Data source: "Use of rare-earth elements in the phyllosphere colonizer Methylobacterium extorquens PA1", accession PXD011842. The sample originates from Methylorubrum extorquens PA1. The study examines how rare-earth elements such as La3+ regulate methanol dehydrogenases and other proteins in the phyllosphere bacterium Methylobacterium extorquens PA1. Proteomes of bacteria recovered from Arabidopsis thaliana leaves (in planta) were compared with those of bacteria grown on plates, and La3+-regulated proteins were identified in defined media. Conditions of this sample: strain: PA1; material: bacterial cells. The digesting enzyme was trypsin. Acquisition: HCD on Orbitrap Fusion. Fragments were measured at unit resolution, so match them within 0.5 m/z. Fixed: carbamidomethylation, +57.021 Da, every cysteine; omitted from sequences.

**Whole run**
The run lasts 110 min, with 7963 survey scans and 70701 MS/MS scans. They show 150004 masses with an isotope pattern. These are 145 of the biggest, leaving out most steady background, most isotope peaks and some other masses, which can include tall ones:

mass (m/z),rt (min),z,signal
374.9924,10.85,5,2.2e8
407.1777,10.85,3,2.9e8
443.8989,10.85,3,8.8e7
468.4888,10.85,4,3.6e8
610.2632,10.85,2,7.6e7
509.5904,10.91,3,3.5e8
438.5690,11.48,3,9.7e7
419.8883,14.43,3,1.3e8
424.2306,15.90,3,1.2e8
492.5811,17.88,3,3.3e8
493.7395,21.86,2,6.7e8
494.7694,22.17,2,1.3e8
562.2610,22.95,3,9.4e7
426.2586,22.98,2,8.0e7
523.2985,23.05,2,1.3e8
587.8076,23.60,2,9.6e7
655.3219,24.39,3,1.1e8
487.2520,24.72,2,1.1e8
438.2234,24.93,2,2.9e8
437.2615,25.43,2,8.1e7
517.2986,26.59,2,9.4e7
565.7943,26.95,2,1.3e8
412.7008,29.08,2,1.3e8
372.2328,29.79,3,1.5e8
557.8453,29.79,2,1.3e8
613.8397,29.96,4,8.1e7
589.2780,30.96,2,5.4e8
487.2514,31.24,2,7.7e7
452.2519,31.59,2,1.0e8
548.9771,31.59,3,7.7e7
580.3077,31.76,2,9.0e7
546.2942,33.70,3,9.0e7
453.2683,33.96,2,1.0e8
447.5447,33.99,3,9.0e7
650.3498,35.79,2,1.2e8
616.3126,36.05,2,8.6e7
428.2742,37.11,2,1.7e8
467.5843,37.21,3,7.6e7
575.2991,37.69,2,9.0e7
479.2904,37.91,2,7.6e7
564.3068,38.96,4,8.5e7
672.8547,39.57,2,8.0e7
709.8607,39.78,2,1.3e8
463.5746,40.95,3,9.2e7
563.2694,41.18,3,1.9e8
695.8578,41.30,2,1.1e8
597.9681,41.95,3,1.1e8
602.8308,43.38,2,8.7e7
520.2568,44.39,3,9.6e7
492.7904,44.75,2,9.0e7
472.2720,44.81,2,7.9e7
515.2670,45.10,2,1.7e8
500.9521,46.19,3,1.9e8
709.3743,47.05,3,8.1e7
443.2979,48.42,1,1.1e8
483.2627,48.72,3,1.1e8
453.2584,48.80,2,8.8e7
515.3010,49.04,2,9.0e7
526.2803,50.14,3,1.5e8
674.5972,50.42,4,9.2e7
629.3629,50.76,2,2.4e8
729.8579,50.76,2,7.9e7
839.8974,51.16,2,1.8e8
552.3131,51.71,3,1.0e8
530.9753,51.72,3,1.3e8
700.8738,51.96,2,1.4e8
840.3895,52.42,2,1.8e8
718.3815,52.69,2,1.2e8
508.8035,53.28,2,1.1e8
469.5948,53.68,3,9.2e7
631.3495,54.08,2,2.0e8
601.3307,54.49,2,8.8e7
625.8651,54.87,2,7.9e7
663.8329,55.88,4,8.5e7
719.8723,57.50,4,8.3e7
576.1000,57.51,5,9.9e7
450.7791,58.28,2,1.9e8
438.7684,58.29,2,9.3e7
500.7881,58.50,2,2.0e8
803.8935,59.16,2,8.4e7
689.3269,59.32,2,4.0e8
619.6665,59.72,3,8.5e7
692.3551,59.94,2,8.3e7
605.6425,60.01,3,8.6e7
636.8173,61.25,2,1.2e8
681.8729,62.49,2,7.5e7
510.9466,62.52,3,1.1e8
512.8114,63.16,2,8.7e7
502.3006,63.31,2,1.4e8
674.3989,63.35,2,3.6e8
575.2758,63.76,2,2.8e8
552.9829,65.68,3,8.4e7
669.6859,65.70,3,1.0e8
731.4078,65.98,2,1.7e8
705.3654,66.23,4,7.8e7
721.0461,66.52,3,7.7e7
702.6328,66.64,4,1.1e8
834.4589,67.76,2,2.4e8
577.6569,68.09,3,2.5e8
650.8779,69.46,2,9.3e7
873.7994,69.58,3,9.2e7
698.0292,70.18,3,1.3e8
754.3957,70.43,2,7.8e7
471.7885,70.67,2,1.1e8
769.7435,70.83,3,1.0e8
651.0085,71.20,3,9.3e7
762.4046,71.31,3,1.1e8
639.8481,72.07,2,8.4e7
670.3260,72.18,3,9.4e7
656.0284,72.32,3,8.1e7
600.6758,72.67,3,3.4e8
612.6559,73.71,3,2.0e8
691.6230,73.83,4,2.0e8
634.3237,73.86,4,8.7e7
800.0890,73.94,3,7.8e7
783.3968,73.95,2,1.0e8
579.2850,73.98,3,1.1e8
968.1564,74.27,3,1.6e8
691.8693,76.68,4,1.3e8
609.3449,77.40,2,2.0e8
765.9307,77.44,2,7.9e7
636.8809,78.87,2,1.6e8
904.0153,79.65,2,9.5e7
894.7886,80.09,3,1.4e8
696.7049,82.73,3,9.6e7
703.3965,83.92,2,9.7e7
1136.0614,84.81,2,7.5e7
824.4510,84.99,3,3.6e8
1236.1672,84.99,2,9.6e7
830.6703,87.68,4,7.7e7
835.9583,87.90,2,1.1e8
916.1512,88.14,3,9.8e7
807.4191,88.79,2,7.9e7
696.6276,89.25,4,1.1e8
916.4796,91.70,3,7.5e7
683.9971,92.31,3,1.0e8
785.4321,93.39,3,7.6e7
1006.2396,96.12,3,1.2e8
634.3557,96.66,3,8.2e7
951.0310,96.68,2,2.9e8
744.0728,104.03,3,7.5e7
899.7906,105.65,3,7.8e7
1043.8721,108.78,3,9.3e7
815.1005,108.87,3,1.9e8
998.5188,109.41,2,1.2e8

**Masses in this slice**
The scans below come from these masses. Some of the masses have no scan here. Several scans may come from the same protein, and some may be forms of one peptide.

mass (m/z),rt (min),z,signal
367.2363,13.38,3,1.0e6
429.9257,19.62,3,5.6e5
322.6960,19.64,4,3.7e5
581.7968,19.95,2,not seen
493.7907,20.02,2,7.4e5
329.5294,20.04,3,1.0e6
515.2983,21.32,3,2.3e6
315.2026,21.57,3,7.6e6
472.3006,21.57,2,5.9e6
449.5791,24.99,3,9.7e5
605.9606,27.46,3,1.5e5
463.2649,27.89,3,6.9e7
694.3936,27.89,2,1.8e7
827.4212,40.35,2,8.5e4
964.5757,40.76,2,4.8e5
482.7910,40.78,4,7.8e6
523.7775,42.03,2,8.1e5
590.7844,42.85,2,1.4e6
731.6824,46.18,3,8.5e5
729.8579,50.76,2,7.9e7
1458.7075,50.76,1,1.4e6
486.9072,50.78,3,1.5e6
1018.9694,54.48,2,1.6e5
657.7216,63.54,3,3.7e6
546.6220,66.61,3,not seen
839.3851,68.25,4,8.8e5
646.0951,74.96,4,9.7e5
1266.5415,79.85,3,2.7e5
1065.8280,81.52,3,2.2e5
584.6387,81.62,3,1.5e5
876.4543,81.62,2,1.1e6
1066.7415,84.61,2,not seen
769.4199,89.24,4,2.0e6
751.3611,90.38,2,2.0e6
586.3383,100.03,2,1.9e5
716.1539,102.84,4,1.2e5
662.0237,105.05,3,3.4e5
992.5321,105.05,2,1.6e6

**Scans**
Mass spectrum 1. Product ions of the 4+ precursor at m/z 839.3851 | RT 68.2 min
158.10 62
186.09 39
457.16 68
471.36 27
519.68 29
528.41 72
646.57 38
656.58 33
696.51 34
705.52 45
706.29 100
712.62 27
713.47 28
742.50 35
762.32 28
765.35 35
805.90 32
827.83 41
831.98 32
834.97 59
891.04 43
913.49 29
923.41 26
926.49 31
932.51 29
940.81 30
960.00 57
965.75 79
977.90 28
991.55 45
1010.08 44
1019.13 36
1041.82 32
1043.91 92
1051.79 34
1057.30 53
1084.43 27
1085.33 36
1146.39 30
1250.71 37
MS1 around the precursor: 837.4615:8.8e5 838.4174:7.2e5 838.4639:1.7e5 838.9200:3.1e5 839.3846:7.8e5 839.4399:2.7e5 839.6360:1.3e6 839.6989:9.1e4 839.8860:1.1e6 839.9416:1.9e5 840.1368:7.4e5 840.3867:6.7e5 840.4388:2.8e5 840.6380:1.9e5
Assigned peaks: 457.16 y4; 528.41 y5 +A; 940.81 y9; 1041.82 y10 +T; 705.52 y14²⁺; 965.75 y26³⁺; 1019.13 y27³⁺ +C; 1057.30 y28³⁺ +D; 186.09 b2 +NA; 805.90 b13²⁺; 932.51 b8-H2O; 158.10 a2; 712.62 y7 or y20-H2O³⁺; 923.41 y18²⁺ or y9-NH3; 834.97 precursor-H2O⁴⁺
Sequence: NADCPQYTDHCFTGDYPTGLTDLAIAGPKR [probable]
Protein: Amidophosphoribosyltransferase (purF, A0A1S1P706, Methylorubrum extorquens)

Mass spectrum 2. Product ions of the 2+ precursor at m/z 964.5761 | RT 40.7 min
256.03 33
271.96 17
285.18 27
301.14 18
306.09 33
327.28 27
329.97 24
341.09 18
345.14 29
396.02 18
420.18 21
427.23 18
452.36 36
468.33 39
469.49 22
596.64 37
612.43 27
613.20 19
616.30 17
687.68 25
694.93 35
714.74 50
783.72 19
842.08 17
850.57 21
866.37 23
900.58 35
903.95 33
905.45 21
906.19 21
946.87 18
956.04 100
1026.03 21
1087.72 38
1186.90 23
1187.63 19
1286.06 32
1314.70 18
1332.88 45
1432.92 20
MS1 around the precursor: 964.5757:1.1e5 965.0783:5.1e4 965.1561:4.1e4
Assigned peaks: 687.68 y6; 903.95 y8 +TD; 1332.88 y12; 596.64 b6; 1026.03 b10; 906.19 y17-H2O²⁺; 956.04 precursor-H2O²⁺
Sequence: VLQGVVVSDKTDKTIVVK [probable]
Protein: Small ribosomal subunit protein uS17 (rpsQ, A9W4R0, Methylorubrum extorquens)

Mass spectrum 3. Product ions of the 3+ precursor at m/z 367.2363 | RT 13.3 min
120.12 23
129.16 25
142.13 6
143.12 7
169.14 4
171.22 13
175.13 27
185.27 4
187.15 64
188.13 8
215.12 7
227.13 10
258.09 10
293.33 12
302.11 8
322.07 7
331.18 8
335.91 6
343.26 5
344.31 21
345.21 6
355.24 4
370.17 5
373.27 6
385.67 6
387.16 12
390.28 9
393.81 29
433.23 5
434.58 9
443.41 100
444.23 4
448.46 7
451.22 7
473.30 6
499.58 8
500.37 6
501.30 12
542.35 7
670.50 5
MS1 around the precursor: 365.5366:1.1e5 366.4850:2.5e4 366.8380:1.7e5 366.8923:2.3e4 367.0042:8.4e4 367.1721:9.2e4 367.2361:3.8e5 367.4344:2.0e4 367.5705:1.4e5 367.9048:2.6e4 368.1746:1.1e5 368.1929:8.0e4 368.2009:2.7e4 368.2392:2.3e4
Assigned peaks: 175.13 y1 +R; 331.18 y2 +R; 344.31 y5²⁺ +KVE; 393.81 y6²⁺ +V; 443.41 y7²⁺ +V; 215.12 b2 +TI; 187.15 a2
Sequence: TIVVKVERR [secure]
Protein: Small ribosomal subunit protein uS17 (rpsQ, A9W4R0, Methylorubrum extorquens)

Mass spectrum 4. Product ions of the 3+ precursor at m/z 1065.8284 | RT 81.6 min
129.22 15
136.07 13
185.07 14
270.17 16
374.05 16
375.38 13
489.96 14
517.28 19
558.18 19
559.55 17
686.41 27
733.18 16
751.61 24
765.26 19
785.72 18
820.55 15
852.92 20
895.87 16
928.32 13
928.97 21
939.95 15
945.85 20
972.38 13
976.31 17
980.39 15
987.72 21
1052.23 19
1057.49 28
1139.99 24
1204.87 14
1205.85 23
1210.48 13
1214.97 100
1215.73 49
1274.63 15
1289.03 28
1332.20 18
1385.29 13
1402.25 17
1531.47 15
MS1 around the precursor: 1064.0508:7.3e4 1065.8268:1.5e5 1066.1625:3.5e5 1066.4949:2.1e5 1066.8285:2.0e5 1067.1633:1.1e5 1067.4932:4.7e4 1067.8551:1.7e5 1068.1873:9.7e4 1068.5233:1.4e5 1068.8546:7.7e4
Assigned peaks: 374.05 y4; 558.18 y6 +AI; 686.41 y7 +Q; 928.32 y18²⁺; 1214.97 y23²⁺; 1402.25 y26²⁺ +NNF; 987.72 y28³⁺ +GT; 980.39 b9; 1057.49 b19²⁺; 1210.48 b11-NH3; 136.07 imm Y
Sequence: AYGTNNFPDCSNMCHEASGIALVQAIGIGK [probable]
Protein: CbbBc protein (BK022_08615, A0A1S1P1X7, Methylorubrum extorquens)

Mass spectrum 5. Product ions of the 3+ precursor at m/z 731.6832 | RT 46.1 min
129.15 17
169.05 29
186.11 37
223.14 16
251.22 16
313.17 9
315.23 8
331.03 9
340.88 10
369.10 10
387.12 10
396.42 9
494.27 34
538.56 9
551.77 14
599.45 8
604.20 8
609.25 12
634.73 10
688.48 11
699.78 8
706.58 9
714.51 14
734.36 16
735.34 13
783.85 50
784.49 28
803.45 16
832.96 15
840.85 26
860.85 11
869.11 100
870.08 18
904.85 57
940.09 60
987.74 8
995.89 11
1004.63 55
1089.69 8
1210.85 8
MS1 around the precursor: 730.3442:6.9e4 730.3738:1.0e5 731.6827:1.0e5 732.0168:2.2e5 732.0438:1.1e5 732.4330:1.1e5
Assigned peaks: 331.03 y2 +RR; 987.74 y8; 494.27 y8²⁺; 551.77 y9²⁺ +D; 734.36 y12²⁺ +SYD; 783.85 y13²⁺ +V; 840.85 y14²⁺ +I; 869.11 y15²⁺ +G; 904.85 y16²⁺ +A; 940.09 y17²⁺ +A; 1004.63 y18²⁺ +E; 186.11 b2 +GQ; 315.23 b3 +E; 604.20 b12²⁺; 313.17 y2-H2O; 169.05 b2-NH3; 369.10 b4-NH3; 599.45 a7; 609.25 y10²⁺ or b7-H2O
Sequence: GQEAAGIVSYDDGVFHSERR [secure]
Protein: Amidophosphoribosyltransferase (purF, A0A1S1P706, Methylorubrum extorquens)

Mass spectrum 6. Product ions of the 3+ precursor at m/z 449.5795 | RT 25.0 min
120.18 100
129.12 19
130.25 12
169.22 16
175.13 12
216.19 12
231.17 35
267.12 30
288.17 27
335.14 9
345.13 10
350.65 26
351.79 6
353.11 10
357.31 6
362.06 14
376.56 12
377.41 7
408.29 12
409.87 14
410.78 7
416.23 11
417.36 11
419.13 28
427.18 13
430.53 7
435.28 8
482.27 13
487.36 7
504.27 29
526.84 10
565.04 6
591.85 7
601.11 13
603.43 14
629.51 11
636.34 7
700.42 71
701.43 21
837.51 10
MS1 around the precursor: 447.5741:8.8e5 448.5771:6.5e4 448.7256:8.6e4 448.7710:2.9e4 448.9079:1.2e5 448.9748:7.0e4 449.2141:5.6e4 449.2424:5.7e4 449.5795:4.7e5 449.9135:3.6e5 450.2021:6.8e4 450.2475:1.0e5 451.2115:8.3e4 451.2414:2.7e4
Assigned peaks: 175.13 y1 +R; 288.17 y2 +L; 504.27 y4 +SE; 603.43 y5 +V; 700.42 y6 +P; 350.65 y6²⁺; 837.51 y7 +H; 419.13 y7²⁺; 526.84 y9²⁺ +SK; 487.36 y4-NH3; 267.12 a2; 482.27 a4; 120.18 imm F; 701.43 y6 isotope
Sequence: FFSKHPVSELR [secure]
Protein: CbbBc protein (BK022_08615, A0A1S1P1X7, Methylorubrum extorquens)

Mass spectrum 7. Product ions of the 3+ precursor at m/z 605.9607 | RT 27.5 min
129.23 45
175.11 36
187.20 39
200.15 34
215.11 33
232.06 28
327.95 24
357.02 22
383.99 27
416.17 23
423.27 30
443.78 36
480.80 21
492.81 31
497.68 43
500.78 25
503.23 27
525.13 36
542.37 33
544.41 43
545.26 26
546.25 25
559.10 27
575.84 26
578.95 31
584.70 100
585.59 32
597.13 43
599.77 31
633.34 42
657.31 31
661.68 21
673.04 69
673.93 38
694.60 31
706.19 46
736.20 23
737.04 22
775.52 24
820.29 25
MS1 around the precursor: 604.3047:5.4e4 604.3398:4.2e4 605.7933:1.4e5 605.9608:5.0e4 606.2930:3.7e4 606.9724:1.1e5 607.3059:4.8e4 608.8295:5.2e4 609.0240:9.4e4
Assigned peaks: nothing assigned
Sequence: no confident match

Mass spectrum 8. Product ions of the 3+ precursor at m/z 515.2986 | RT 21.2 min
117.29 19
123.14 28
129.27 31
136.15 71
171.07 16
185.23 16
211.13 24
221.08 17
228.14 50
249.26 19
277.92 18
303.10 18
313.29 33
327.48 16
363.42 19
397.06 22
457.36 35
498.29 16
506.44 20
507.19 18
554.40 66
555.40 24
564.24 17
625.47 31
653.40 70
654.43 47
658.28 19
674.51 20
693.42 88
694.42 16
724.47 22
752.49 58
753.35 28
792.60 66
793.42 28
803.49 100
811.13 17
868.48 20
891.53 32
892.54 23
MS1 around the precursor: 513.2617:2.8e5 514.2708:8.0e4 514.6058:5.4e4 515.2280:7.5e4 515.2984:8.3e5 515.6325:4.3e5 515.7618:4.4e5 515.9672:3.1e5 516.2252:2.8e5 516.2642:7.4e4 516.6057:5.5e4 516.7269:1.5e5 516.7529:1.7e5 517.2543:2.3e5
Assigned peaks: 693.42 y6; 792.60 y7 +V; 397.06 y7²⁺; 891.53 y8 +V; 185.23 b3²⁺ +RVL; 249.26 b4²⁺ +Q; 554.40 b5 +G; 277.92 b5²⁺; 653.40 b6 +V; 327.48 b6²⁺; 752.49 b7 +V; 228.14 a2; 625.47 a6; 555.40 b5 isotope; 753.35 b7 isotope; 793.42 y7 isotope; 892.54 y8 isotope
Sequence: RVLQGVVVSDKTDK [secure]
Protein: Small ribosomal subunit protein uS17 (rpsQ, A9W4R0, Methylorubrum extorquens)

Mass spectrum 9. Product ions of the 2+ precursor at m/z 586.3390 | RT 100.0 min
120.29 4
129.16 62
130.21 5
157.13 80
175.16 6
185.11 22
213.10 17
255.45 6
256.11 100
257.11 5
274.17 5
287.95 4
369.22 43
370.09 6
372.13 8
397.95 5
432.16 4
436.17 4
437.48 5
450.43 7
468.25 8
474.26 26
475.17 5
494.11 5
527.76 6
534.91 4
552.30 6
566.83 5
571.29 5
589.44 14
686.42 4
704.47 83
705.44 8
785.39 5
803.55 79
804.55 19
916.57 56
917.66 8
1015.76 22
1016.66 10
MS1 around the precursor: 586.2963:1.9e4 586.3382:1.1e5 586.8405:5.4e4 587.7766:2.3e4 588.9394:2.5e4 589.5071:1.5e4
Assigned peaks: 175.16 y1 +R; 274.17 y2 +V; 474.26 y4 +SL; 589.44 y5 +D; 704.47 y6 +D; 803.55 y7 +V; 916.57 y8 +L; 1015.76 y9 +V; 157.13 b1 +[Carbamyl]-I; 256.11 b2 +V; 369.22 b3 +L; 468.25 b4 +V; 571.29 y5-H2O; 686.42 y6-H2O; 450.43 b4-H2O; 129.16 a1; 370.09 b3 isotope; 475.17 y4 isotope; 705.44 y6 isotope; 804.55 y7 isotope; 917.66 y8 isotope; 1016.66 y9 isotope
Sequence: [Carbamyl]-IVLVDDSLVR [probable]
Protein: Amidophosphoribosyltransferase (purF, A0A1S1P706, Methylorubrum extorquens)

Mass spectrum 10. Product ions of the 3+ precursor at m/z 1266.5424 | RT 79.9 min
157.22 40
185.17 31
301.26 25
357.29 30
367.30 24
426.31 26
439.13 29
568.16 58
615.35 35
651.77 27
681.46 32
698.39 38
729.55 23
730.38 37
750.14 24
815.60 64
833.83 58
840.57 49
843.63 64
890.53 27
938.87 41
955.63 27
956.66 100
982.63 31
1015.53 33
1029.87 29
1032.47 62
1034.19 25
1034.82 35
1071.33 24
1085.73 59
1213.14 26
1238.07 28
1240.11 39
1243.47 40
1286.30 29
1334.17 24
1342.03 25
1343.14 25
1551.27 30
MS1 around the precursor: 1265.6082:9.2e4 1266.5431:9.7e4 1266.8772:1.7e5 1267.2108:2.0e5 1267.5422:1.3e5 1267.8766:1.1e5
Assigned peaks: 982.63 y8; 1034.19 y28³⁺; 185.17 b2 +AL; 698.39 b7; 367.30 b4-H2O; 157.22 a2
Sequence: ALLSANQPDGFDCPGCAWGDPAHGSSFEFCENGVK [uncertain]
Protein: CbbBc protein (BK022_08615, A0A1S1P1X7, Methylorubrum extorquens), if the peptide is right

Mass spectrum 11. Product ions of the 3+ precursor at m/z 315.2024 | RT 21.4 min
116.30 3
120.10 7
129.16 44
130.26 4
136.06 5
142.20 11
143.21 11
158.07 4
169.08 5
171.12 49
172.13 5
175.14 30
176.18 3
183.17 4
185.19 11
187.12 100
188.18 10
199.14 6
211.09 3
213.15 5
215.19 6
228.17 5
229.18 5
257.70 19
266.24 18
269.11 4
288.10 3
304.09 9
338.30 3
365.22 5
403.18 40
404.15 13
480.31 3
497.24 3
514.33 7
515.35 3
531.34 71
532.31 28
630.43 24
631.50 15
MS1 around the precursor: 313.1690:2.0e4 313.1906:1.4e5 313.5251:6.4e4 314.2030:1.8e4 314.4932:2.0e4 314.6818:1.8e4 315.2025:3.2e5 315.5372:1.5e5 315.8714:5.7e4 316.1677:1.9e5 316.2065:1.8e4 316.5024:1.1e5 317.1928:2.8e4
Relative to scan 3, the neutral mass is about 156.10 Da lighter. The peaks in common include that scan's b2 and y1. Shifted by that mass, divided by the ion's charge: that scan's y5²⁺ to 266.24 (y4²⁺ here), y7²⁺ to 365.22 (y6²⁺ here).
Assigned peaks: 175.14 y1 +R; 304.09 y2 +E; 403.18 y3 +V; 531.34 y4 +K; 266.24 y4²⁺; 630.43 y5 +V; 365.22 y6²⁺ +V; 215.19 b2 +TI; 158.07 y1-NH3; 514.33 y4-NH3; 187.12 a2; 404.15 y3 isotope; 515.35 y4-NH3 isotope; 532.31 y4 isotope
Sequence: TIVVKVER [secure]
Protein: Small ribosomal subunit protein uS17 (rpsQ, A9W4R0, Methylorubrum extorquens)

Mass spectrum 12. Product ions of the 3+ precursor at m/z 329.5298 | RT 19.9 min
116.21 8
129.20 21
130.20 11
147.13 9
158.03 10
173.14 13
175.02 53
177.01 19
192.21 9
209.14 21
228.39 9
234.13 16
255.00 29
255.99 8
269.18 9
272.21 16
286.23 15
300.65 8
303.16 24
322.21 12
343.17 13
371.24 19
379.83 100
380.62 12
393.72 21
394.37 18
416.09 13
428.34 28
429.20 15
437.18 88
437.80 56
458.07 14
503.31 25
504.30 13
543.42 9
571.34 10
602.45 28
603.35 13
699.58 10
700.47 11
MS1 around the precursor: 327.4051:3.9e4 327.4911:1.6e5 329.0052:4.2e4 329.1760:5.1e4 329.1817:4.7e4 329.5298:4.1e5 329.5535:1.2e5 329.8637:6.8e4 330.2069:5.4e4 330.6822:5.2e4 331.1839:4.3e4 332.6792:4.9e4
Assigned peaks: 175.02 y1 +R; 303.16 y3 +AG; 416.09 y4 +L; 173.14 b2 +AT; 571.34 b5 +IER; 286.23 b3 or b5²⁺
Sequence: ATIERLAGR [probable] / IDRVSLQR [outside chance]
Protein: Amidophosphoribosyltransferase (purF, A0A1S1P706, Methylorubrum extorquens)

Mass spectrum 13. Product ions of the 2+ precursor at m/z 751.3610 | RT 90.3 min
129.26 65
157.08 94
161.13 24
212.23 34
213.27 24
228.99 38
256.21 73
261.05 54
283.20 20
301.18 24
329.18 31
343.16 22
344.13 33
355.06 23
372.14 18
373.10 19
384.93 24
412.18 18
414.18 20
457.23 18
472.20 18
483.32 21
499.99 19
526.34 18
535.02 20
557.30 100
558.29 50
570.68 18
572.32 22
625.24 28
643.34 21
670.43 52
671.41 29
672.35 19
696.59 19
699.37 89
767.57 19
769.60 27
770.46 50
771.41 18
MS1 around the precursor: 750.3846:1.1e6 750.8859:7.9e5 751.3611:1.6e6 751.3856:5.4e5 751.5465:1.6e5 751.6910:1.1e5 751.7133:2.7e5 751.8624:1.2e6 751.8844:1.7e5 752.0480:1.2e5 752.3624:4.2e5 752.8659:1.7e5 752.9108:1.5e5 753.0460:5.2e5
Assigned peaks: 161.13 y2 +AA; 157.08 b1 +[Carbamyl]-L; 256.21 b2 +V; 699.37 b6; 770.46 b7 +A; 301.18 y4-H2O; 572.32 y7-H2O; 643.34 y8-H2O; 129.26 a1; 472.20 a4; 771.41 b7 isotope
Sequence: [Carbamyl]-LVEDQAAAAEAAGTAA [uncertain]
Protein: Small ribosomal subunit protein uS17 (rpsQ, A9W4R0, Methylorubrum extorquens), if the peptide is right

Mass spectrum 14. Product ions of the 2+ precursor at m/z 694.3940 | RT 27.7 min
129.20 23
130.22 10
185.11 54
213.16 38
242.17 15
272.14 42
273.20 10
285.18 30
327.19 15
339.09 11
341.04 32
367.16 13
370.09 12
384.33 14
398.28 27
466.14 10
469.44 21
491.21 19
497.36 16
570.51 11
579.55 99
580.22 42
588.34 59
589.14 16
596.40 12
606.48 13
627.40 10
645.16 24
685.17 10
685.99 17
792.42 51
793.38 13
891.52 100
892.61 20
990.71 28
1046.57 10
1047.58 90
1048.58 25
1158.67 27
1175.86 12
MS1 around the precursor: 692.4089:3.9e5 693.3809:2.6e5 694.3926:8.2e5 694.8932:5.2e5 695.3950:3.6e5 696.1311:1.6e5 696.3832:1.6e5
Relative to scan 8, this peptide measures about 156.10 Da lighter. Recurring here: scan 8's y7 and y8. Shifted by that mass: scan 8's b5 to 398.28 (b4 here), b6 to 497.36 (b5 here), b7 to 596.40 (b6 here).
Assigned peaks: 491.21 y4; 606.48 y5 +D; 792.42 y7 +VS; 891.52 y8 +V; 990.71 y9 +V; 1047.58 y10 +G; 645.16 y12²⁺ +LQ; 213.16 b2 +VL; 341.04 b3 +Q; 398.28 b4 +G; 497.36 b5 +V; 596.40 b6 +V; 129.20 y1-H2O; 1158.67 y11-NH3; 185.11 a2; 588.34 y11²⁺ or y5-H2O; 793.38 y7 isotope; 892.61 y8 isotope; 1048.58 y10 isotope
Sequence: VLQGVVVSDKTDK [secure]
Protein: Small ribosomal subunit protein uS17 (rpsQ, A9W4R0, Methylorubrum extorquens)

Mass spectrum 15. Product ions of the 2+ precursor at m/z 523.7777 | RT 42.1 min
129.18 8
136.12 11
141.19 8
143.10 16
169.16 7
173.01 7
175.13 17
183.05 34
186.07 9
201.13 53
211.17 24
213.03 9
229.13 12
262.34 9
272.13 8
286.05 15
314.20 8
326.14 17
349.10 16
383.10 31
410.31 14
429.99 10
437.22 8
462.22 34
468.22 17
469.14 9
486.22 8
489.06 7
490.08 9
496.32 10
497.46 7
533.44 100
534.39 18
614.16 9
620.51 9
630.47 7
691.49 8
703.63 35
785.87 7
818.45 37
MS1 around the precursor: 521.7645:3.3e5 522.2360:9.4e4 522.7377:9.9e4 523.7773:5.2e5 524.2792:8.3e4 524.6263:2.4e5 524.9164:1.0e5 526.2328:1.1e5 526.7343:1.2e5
Assigned peaks: 175.13 y1 +R; 262.34 y2 +S; 349.10 y3 +S; 462.22 y4 +L; 533.44 y5 +A; 703.63 y7 +GL; 818.45 y8 +D; 229.13 b2 +EV; 211.17 b2-H2O; 326.14 b3-H2O; 383.10 b4-H2O; 496.32 b5-H2O; 201.13 a2; 486.22 a5; 534.39 y5 isotope
Sequence: EVDGLALSSR [secure]
Protein: Pantothenate synthetase (panC, A0A2N9ASB0, Methylorubrum extorquens)

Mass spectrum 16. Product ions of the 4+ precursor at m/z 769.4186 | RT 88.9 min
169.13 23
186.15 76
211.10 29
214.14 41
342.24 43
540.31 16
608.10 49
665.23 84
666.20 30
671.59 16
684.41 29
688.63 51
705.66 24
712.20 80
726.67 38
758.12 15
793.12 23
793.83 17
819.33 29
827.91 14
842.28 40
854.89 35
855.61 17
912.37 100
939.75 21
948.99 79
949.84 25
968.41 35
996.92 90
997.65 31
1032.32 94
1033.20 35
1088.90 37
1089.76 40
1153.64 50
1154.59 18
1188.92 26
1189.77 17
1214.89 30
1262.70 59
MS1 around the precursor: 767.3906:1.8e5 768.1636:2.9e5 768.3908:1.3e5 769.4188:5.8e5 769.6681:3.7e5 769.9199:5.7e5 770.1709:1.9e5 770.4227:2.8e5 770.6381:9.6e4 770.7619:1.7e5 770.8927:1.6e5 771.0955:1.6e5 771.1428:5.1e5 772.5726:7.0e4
Assigned peaks: 1214.89 y11; 819.33 y15²⁺; 854.89 y16²⁺ +A; 939.75 y18²⁺ +GL; 968.41 y19²⁺ +G; 996.92 y20²⁺ +G; 1032.32 y21²⁺ +A; 688.63 y21³⁺; 1088.90 y22²⁺ +L; 1188.92 y24²⁺ +AE; 793.12 y24³⁺; 842.28 y25³⁺ +F; 214.14 b2 +NV; 342.24 b3 +Q; 684.41 b14²⁺; 186.15 a2; 608.10 y17³⁺ or y11²⁺
Sequence: NVQPLFAELAGGGLAVAHN[Deamidated]GNLTNALSIRR [favoured] / NVQPLFAELAGGGLAVAHNGNLTN[Deamidated]ALSIRR [outside chance] / NVQPLFAELAGGGLAVAHNGN[Deamidated]LTNALSIRR [outside chance]
Protein: Amidophosphoribosyltransferase (purF, A0A1S1P706, Methylorubrum extorquens), if the peptide is right

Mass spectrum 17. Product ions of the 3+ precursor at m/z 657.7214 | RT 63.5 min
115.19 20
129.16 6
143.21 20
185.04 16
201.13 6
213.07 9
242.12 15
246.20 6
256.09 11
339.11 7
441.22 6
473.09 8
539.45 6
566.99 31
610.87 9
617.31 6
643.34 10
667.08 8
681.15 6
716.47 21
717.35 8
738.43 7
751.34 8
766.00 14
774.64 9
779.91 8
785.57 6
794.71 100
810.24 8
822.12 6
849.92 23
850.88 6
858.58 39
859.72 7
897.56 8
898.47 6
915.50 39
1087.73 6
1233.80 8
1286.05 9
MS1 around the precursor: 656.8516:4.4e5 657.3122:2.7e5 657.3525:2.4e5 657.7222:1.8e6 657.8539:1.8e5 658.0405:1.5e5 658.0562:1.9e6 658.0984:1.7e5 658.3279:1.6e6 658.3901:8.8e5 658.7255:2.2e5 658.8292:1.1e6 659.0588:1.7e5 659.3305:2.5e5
Assigned peaks: 246.20 y2 +VK; 1233.80 y11; 617.31 y11²⁺; 667.08 y12²⁺ +V; 716.47 y13²⁺ +V; 766.00 y14²⁺ +V; 794.71 y15²⁺ +G; 858.58 y16²⁺ +Q; 915.50 y17²⁺ +L; 143.21 b1 +[Carbamyl]-V; 256.09 b2 +L; 441.22 b4 +QG; 738.43 b7 +VVV; 643.34 b12²⁺; 129.16 y1-H2O; 566.99 y16-H2O³⁺; 115.19 a1; 849.92 y16-H2O²⁺ or y16-NH3²⁺
Sequence: [Carbamyl]-VLQGVVVSDKTDKTIVVK [favoured]
Protein: Small ribosomal subunit protein uS17 (rpsQ, A9W4R0, Methylorubrum extorquens), if the peptide is right

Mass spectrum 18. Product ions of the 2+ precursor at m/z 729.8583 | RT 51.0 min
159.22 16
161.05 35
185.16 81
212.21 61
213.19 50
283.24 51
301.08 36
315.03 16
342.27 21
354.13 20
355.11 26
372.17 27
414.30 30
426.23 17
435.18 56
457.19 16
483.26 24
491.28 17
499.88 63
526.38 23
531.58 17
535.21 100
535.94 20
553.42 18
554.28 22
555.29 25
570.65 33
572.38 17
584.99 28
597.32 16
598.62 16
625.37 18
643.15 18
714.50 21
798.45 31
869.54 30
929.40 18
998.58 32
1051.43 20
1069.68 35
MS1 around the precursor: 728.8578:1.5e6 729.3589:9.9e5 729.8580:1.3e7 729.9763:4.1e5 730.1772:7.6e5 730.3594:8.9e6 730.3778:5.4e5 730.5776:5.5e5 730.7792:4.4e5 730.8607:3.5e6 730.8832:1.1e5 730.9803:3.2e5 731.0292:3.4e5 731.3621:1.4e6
Assigned peaks: 161.05 y2 +AA; 342.27 b3 +LVE; 457.19 b4 +D; 798.45 b8; 869.54 b9 +A; 998.58 b10 +E; 1069.68 b11 +A; 372.17 y5-H2O; 572.38 y7-H2O; 185.16 a2
Sequence: LVEDQAAAAEAAGTAA [secure]
Protein: Small ribosomal subunit protein uS17 (rpsQ, A9W4R0, Methylorubrum extorquens)

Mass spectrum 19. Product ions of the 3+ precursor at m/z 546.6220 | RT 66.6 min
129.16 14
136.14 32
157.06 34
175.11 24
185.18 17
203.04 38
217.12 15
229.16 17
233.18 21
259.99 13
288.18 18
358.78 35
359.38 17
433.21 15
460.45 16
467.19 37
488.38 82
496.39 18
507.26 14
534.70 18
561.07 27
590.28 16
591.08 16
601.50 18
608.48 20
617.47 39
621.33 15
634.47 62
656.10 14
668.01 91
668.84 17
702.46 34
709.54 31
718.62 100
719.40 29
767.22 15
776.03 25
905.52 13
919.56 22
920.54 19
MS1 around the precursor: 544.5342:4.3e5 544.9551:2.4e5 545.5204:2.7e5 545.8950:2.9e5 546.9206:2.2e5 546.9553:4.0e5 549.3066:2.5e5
Assigned peaks: 175.11 y1 +R; 288.18 y2 +L; 359.38 y3 +A; 488.38 y4 +E; 601.50 y5 +L; 702.46 y6 +T; 561.07 y9²⁺ +RFD; 617.47 y10²⁺ +L; 668.01 y11²⁺ +T; 718.62 y12²⁺ +T; 776.03 y13²⁺ +D; 203.04 b2 +SD; 157.06 y1-H2O; 608.48 y10-H2O²⁺
Sequence: SDTTLRFDTLEALR [secure]
Protein: Pantothenate synthetase (panC, A0A2N9ASB0, Methylorubrum extorquens)

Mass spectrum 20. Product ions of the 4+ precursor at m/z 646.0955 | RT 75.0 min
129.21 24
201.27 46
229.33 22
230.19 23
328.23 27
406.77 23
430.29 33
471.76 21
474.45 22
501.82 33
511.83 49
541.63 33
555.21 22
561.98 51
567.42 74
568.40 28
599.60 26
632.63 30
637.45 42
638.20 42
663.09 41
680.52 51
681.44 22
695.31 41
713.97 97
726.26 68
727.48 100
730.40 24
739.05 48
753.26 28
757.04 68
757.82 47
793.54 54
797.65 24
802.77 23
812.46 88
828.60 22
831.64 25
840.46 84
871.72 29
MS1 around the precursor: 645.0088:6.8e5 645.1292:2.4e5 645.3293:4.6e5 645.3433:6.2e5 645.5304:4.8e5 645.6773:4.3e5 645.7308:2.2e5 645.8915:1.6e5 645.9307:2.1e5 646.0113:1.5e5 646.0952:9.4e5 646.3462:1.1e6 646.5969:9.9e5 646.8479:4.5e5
Assigned peaks: 430.29 y4; 567.42 y5 +H; 680.52 y6 +L; 793.54 y7 +I; 561.98 y10²⁺ +TEV; 663.09 y12²⁺ +SD; 757.04 y14²⁺ +ST; 871.72 y16²⁺ +TQ; 328.23 b3 +DLV; 727.48 b7; 840.46 b8 +I; 730.40 b14²⁺; 201.27 a2; 568.40 y5 isotope; 681.44 y6 isotope
Sequence: DLVRDGAITQSTSDTEVILHLAAR [secure]
Protein: Amidophosphoribosyltransferase (purF, A0A1S1P706, Methylorubrum extorquens)

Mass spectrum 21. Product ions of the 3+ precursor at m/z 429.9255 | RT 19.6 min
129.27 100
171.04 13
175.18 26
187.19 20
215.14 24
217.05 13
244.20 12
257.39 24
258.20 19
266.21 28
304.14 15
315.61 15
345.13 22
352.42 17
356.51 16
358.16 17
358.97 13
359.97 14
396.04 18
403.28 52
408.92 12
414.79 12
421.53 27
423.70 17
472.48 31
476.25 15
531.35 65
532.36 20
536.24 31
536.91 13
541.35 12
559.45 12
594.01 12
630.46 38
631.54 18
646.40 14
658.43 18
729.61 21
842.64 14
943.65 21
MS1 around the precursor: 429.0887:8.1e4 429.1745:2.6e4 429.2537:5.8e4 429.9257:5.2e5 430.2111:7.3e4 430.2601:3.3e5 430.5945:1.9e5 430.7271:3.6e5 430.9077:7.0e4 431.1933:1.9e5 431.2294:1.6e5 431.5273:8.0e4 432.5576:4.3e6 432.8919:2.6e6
Relative to scan 11, this peptide measures about 344.17 Da heavier. Recurring here: that scan's y1, y2, y3, y4, y4²⁺ and y5. Moved by the same mass: scan 11's b2 to 559.45 (b5 here).
Assigned peaks: 175.18 y1 +R; 304.14 y2 +E; 403.28 y3 +V; 531.35 y4 +K; 266.21 y4²⁺; 630.46 y5 +V; 729.61 y6 +V; 244.20 y6³⁺; 842.64 y7 +I; 943.65 y8 +T; 472.48 y8²⁺; 536.24 y9²⁺ +K; 358.16 y9³⁺; 594.01 y10²⁺ +D; 217.05 b2 +TD; 345.13 b3 +K; 559.45 b5 +TI; 658.43 b6 +V; 541.35 b5-H2O; 315.61 y5²⁺ or y8³⁺; 532.36 y4 isotope; 631.54 y5 isotope
Sequence: TDKTIVVKVER [secure]
Protein: Small ribosomal subunit protein uS17 (rpsQ, A9W4R0, Methylorubrum extorquens)

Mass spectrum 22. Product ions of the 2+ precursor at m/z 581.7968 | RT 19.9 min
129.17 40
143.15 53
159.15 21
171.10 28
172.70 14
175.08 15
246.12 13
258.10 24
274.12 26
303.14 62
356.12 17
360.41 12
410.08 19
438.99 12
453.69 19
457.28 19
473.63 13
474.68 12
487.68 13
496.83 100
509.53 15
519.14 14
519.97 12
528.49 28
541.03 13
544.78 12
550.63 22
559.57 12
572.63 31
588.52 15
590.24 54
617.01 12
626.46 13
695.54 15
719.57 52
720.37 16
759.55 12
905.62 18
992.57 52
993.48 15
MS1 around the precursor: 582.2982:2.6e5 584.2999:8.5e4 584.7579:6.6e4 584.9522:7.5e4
Assigned peaks: 175.08 y1 +R; 303.14 y2 +K; 519.14 y4 +TD; 590.24 y5 +A; 719.57 y6 +E; 360.41 y6²⁺; 905.62 y7 +W; 992.57 y8 +S; 496.83 y8²⁺; 171.10 b2 +AV; 258.10 b3 +S; 143.15 a2; 572.63 precursor-H2O²⁺; 159.15 imm W; 993.48 y8 isotope
Sequence: AVSWEATDKR [secure]
Protein: CbbBc protein (BK022_08615, A0A1S1P1X7, Methylorubrum extorquens)

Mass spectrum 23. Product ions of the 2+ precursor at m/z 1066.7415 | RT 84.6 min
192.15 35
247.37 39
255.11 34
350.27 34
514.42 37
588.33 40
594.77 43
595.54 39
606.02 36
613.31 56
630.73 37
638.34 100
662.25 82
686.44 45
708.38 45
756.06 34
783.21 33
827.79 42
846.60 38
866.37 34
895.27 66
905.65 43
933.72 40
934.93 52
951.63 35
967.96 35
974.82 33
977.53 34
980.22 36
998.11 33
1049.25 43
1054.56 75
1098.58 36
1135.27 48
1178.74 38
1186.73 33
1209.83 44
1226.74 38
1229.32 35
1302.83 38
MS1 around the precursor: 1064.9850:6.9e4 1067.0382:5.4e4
Assigned peaks: nothing assigned
Sequence: unknown

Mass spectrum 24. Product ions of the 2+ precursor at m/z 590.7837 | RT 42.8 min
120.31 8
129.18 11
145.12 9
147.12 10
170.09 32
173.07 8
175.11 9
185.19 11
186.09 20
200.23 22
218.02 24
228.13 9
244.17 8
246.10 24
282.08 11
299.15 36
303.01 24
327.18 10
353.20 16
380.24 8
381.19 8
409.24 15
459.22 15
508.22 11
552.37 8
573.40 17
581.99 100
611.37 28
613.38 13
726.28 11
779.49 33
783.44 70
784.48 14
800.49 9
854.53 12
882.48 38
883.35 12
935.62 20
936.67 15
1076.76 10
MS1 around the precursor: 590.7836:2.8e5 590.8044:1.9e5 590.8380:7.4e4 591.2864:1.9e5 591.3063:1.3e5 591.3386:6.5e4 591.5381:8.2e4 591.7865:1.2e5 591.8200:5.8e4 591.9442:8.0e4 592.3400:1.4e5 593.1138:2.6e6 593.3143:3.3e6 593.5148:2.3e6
Assigned peaks: 175.11 y1 +R; 611.37 y5; 726.28 y6 +D; 783.44 y7 +G; 882.48 y8 +V; 186.09 b2 +QG; 299.15 b3 +L; 282.08 b3-NH3; 380.24 b4-H2O; 552.37 b6-H2O; 581.99 precursor-H2O²⁺; 784.48 y7 isotope; 883.35 y8 isotope
Sequence: QGLVGDSFSDR [secure]
Protein: Amidophosphoribosyltransferase (purF, A0A1S1P706, Methylorubrum extorquens)

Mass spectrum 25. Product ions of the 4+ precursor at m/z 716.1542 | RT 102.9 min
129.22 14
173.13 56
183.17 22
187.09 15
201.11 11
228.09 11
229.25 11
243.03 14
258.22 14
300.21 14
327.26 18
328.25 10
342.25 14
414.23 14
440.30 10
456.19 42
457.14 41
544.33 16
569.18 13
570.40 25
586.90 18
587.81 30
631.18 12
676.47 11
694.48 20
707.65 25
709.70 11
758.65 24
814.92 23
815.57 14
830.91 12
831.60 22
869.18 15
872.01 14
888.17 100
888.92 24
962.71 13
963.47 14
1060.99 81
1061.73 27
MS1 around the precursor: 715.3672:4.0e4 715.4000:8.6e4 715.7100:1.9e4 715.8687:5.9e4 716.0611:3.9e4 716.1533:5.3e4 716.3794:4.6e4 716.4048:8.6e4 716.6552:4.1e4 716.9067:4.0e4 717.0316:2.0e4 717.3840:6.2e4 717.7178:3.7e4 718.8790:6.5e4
Assigned peaks: 544.33 y9²⁺; 758.65 y13²⁺; 814.92 y14²⁺ +L; 963.47 y17²⁺ +LAL; 1060.99 y19²⁺ +PP; 707.65 y19³⁺; 869.18 y23³⁺; 201.11 b2 +TV; 258.22 b3 +G; 830.91 b16²⁺; 183.17 b2-H2O; 173.13 a2; 888.17 b17²⁺ or y24³⁺
Sequence: TVGINEKPPLALLEALDREFGLNVPR [probable]
Protein: CbbBc protein (BK022_08615, A0A1S1P1X7, Methylorubrum extorquens)

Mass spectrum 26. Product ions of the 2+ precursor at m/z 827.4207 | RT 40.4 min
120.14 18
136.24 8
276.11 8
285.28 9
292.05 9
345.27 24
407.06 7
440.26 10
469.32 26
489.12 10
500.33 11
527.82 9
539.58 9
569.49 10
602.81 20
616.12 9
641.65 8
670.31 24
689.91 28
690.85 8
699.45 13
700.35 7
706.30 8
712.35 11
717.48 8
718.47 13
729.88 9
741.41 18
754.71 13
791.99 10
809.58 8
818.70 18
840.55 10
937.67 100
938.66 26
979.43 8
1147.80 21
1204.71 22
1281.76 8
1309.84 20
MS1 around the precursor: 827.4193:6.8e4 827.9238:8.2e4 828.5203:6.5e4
Assigned peaks: 440.26 y3 +HQR; 569.49 y4 +E; 670.31 y5 +T; 741.41 y6 +A; 840.55 y7 +V; 937.67 y8 +P; 469.32 y8²⁺; 1147.80 y10 +PL; 1204.71 y11 +G; 602.81 y11²⁺; 689.91 y13²⁺ +SS; 791.99 y15²⁺ +GF; 276.11 b3 +AGF; 717.48 b8; 285.28 y2-H2O; 754.71 y14-H2O²⁺; 345.27 b4-H2O; 489.12 b6-H2O; 699.45 b8-H2O; 818.70 precursor-H2O²⁺; 120.14 imm F; 700.35 b8-H2O isotope; 938.66 y8 isotope
Sequence: AGFSSGPLPVATEHQR [secure]
Protein: CbbBc protein (BK022_08615, A0A1S1P1X7, Methylorubrum extorquens)

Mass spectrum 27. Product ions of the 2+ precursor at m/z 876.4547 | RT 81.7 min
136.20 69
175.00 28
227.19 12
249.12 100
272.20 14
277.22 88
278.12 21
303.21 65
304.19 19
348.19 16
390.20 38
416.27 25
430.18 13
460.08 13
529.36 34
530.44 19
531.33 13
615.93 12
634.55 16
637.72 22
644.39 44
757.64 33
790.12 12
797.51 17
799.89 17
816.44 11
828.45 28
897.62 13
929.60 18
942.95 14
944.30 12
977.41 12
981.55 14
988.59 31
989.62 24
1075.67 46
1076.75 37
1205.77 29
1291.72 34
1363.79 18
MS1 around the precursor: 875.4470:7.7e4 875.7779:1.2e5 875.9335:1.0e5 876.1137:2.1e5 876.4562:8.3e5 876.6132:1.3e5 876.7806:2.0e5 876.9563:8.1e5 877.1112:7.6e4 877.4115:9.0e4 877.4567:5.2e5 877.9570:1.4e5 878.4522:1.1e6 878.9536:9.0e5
Assigned peaks: 175.00 y1 +R; 303.21 y3 +GA; 416.27 y4 +I; 529.36 y5 +I; 644.39 y6 +D; 757.64 y7 +L; 828.45 y8 +A; 988.59 y9 +C; 1075.67 y10 +S; 1291.72 y12 +SE; 277.22 b2 +YI; 390.20 b3 +L; 977.41 b9-H2O; 1205.77 b11-H2O; 249.12 a2; 989.62 y9 isotope; 1076.75 y10 isotope
Sequence: YILASESCALDIIGAR [secure]
Protein: Amidophosphoribosyltransferase (purF, A0A1S1P706, Methylorubrum extorquens)

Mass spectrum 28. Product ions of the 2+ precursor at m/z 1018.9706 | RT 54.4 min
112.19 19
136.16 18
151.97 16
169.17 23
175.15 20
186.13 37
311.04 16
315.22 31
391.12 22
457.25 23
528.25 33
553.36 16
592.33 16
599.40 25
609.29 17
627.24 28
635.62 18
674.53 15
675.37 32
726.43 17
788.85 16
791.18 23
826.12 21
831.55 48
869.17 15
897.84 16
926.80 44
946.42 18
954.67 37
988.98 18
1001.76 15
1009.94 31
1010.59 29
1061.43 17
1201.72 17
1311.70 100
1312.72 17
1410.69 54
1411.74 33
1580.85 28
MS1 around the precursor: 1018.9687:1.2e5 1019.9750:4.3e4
Against scan 5, this peptide measures about 156.10 Da lighter. Shared peaks include scan 5's b2 and b3. Shifted by that mass, divided by the ion's charge: that scan's y2 to 175.15 (y1 here), y8 to 831.55 (y7 here), y15²⁺ to 791.18 (y14²⁺ here), y18²⁺ to 926.80 (y17²⁺ here).
Assigned peaks: 175.15 y1 +R; 391.12 y3 +SE; 528.25 y4 +H; 675.37 y5 +F; 831.55 y7 +GV; 946.42 y8 +D; 1061.43 y9 +D; 1311.70 y11 +SY; 1410.69 y12 +V; 1580.85 y14 +GI; 791.18 y14²⁺; 926.80 y17²⁺ +EAA; 186.13 b2 +GQ; 315.22 b3 +E; 457.25 b5 +AA; 627.24 b7 +GI; 726.43 b8 +V; 169.17 b2-NH3; 609.29 b7-H2O; 599.40 a7; 1009.94 precursor-H2O²⁺; 136.16 imm Y; 1312.72 y11 isotope; 1411.74 y12 isotope
Sequence: GQEAAGIVSYDDGVFHSER [secure]
Protein: Amidophosphoribosyltransferase (purF, A0A1S1P706, Methylorubrum extorquens)

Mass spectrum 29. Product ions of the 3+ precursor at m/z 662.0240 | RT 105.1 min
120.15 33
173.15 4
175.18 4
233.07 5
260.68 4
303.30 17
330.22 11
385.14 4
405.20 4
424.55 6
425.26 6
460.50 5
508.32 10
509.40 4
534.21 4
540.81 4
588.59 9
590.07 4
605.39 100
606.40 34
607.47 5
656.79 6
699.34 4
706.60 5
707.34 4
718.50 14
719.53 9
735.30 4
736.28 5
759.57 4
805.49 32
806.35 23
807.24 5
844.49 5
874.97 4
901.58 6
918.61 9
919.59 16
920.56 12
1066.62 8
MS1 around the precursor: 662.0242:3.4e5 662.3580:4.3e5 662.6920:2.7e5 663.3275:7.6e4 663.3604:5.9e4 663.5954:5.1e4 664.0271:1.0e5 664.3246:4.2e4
Assigned peaks: 175.18 y1 +R; 508.32 y4 +GLY; 605.39 y5 +P; 303.30 y5²⁺; 718.50 y6 +I; 805.49 y7 +S; 918.61 y8 +L; 405.20 b3 +QYI; 735.30 b7; 1066.62 b10 +LAF; 919.59 b9 or y17-H2O²⁺; 120.15 imm F; 509.40 y4 isotope; 606.40 y5 isotope
Sequence: QYIGADSLAFLSIPGLYR [secure]
Protein: Amidophosphoribosyltransferase (purF, A0A1S1P706, Methylorubrum extorquens)

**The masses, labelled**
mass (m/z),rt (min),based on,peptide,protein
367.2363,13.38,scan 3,TIVVKVERR,rpsQ
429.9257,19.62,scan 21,TDKTIVVKVER,rpsQ
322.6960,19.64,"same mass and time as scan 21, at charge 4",TDKTIVVKVER,rpsQ
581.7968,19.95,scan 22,AVSWEATDKR,CbbBc protein (A0A1S1P1X7)
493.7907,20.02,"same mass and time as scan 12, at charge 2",ATIERLAGR,purF
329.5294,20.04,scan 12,ATIERLAGR,purF
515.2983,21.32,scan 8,RVLQGVVVSDKTDK,rpsQ
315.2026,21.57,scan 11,TIVVKVER,rpsQ
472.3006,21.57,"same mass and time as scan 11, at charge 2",TIVVKVER,rpsQ
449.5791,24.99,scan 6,FFSKHPVSELR,CbbBc protein (A0A1S1P1X7)
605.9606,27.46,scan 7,unknown,-
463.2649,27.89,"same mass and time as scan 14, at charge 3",VLQGVVVSDKTDK,rpsQ
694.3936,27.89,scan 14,VLQGVVVSDKTDK,rpsQ
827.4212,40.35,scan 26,AGFSSGPLPVATEHQR,CbbBc protein (A0A1S1P1X7)
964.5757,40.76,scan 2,VLQGVVVSDKTDKTIVVK,rpsQ
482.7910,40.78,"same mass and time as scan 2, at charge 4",VLQGVVVSDKTDKTIVVK,rpsQ
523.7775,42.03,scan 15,EVDGLALSSR,panC
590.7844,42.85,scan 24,QGLVGDSFSDR,purF
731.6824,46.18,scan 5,GQEAAGIVSYDDGVFHSERR,purF
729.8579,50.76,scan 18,LVEDQAAAAEAAGTAA,rpsQ
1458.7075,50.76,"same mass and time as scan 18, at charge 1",LVEDQAAAAEAAGTAA,rpsQ
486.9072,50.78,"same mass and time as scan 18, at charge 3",LVEDQAAAAEAAGTAA,rpsQ
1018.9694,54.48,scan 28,GQEAAGIVSYDDGVFHSER,purF
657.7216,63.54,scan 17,[Carbamyl]-VLQGVVVSDKTDKTIVVK (uncertain),"rpsQ, if the peptide is right"
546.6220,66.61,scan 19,SDTTLRFDTLEALR,panC
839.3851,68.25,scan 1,NADCPQYTDHCFTGDYPTGLTDLAIAGPKR,purF
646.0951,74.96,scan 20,DLVRDGAITQSTSDTEVILHLAAR,purF
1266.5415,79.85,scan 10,ALLSANQPDGFDCPGCAWGDPAHGSSFEFCENGVK (uncertain),"CbbBc protein (A0A1S1P1X7), if the peptide is right"
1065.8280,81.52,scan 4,AYGTNNFPDCSNMCHEASGIALVQAIGIGK,CbbBc protein (A0A1S1P1X7)
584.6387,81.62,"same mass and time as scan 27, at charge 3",YILASESCALDIIGAR,purF
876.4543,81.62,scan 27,YILASESCALDIIGAR,purF
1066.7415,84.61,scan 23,unknown,-
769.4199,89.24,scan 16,NVQPLFAELAGGGLAVAHN[Deamidated]GNLTNALSIRR (uncertain),"purF, if the peptide is right"
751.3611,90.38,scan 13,[Carbamyl]-LVEDQAAAAEAAGTAA (only a guess),"rpsQ, if the peptide is right"
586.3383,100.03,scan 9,[Carbamyl]-IVLVDDSLVR,purF
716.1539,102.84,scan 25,TVGINEKPPLALLEALDREFGLNVPR,CbbBc protein (A0A1S1P1X7)
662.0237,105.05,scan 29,QYIGADSLAFLSIPGLYR,purF
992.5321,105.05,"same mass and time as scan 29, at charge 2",QYIGADSLAFLSIPGLYR,purF

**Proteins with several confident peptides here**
- Scans 1, 5, 9, 12, 20, 24, 27, 28 and 29: 9 peptides of Amidophosphoribosyltransferase (purF, A0A1S1P706, Methylorubrum extorquens). These scans cover residues 50-89, 137-160, 212-227, 364-373, 429-446 and 454-483 of its 491 residues. Scan 16 may belong here too.
- Scans 2, 3, 8, 11, 14, 18 and 21: 7 peptides of Small ribosomal subunit protein uS17 (rpsQ, A9W4R0, Methylorubrum extorquens). These scans cover residues 4-26 and 73-88 of its 88 residues. Scans 13 and 17 may belong here too.
- Scans 4, 6, 22, 25 and 26: 5 peptides of CbbBc protein (BK022_08615, A0A1S1P1X7, Methylorubrum extorquens). These scans cover residues 74-83, 88-98, 171-200, 415-440 and 625-640 of its 772 residues. Scan 10 may belong here too.
- Scans 15 and 19: 2 peptides of Pantothenate synthetase (panC, A0A2N9ASB0, Methylorubrum extorquens). These scans cover residues 29-42 and 209-218 of its 312 residues.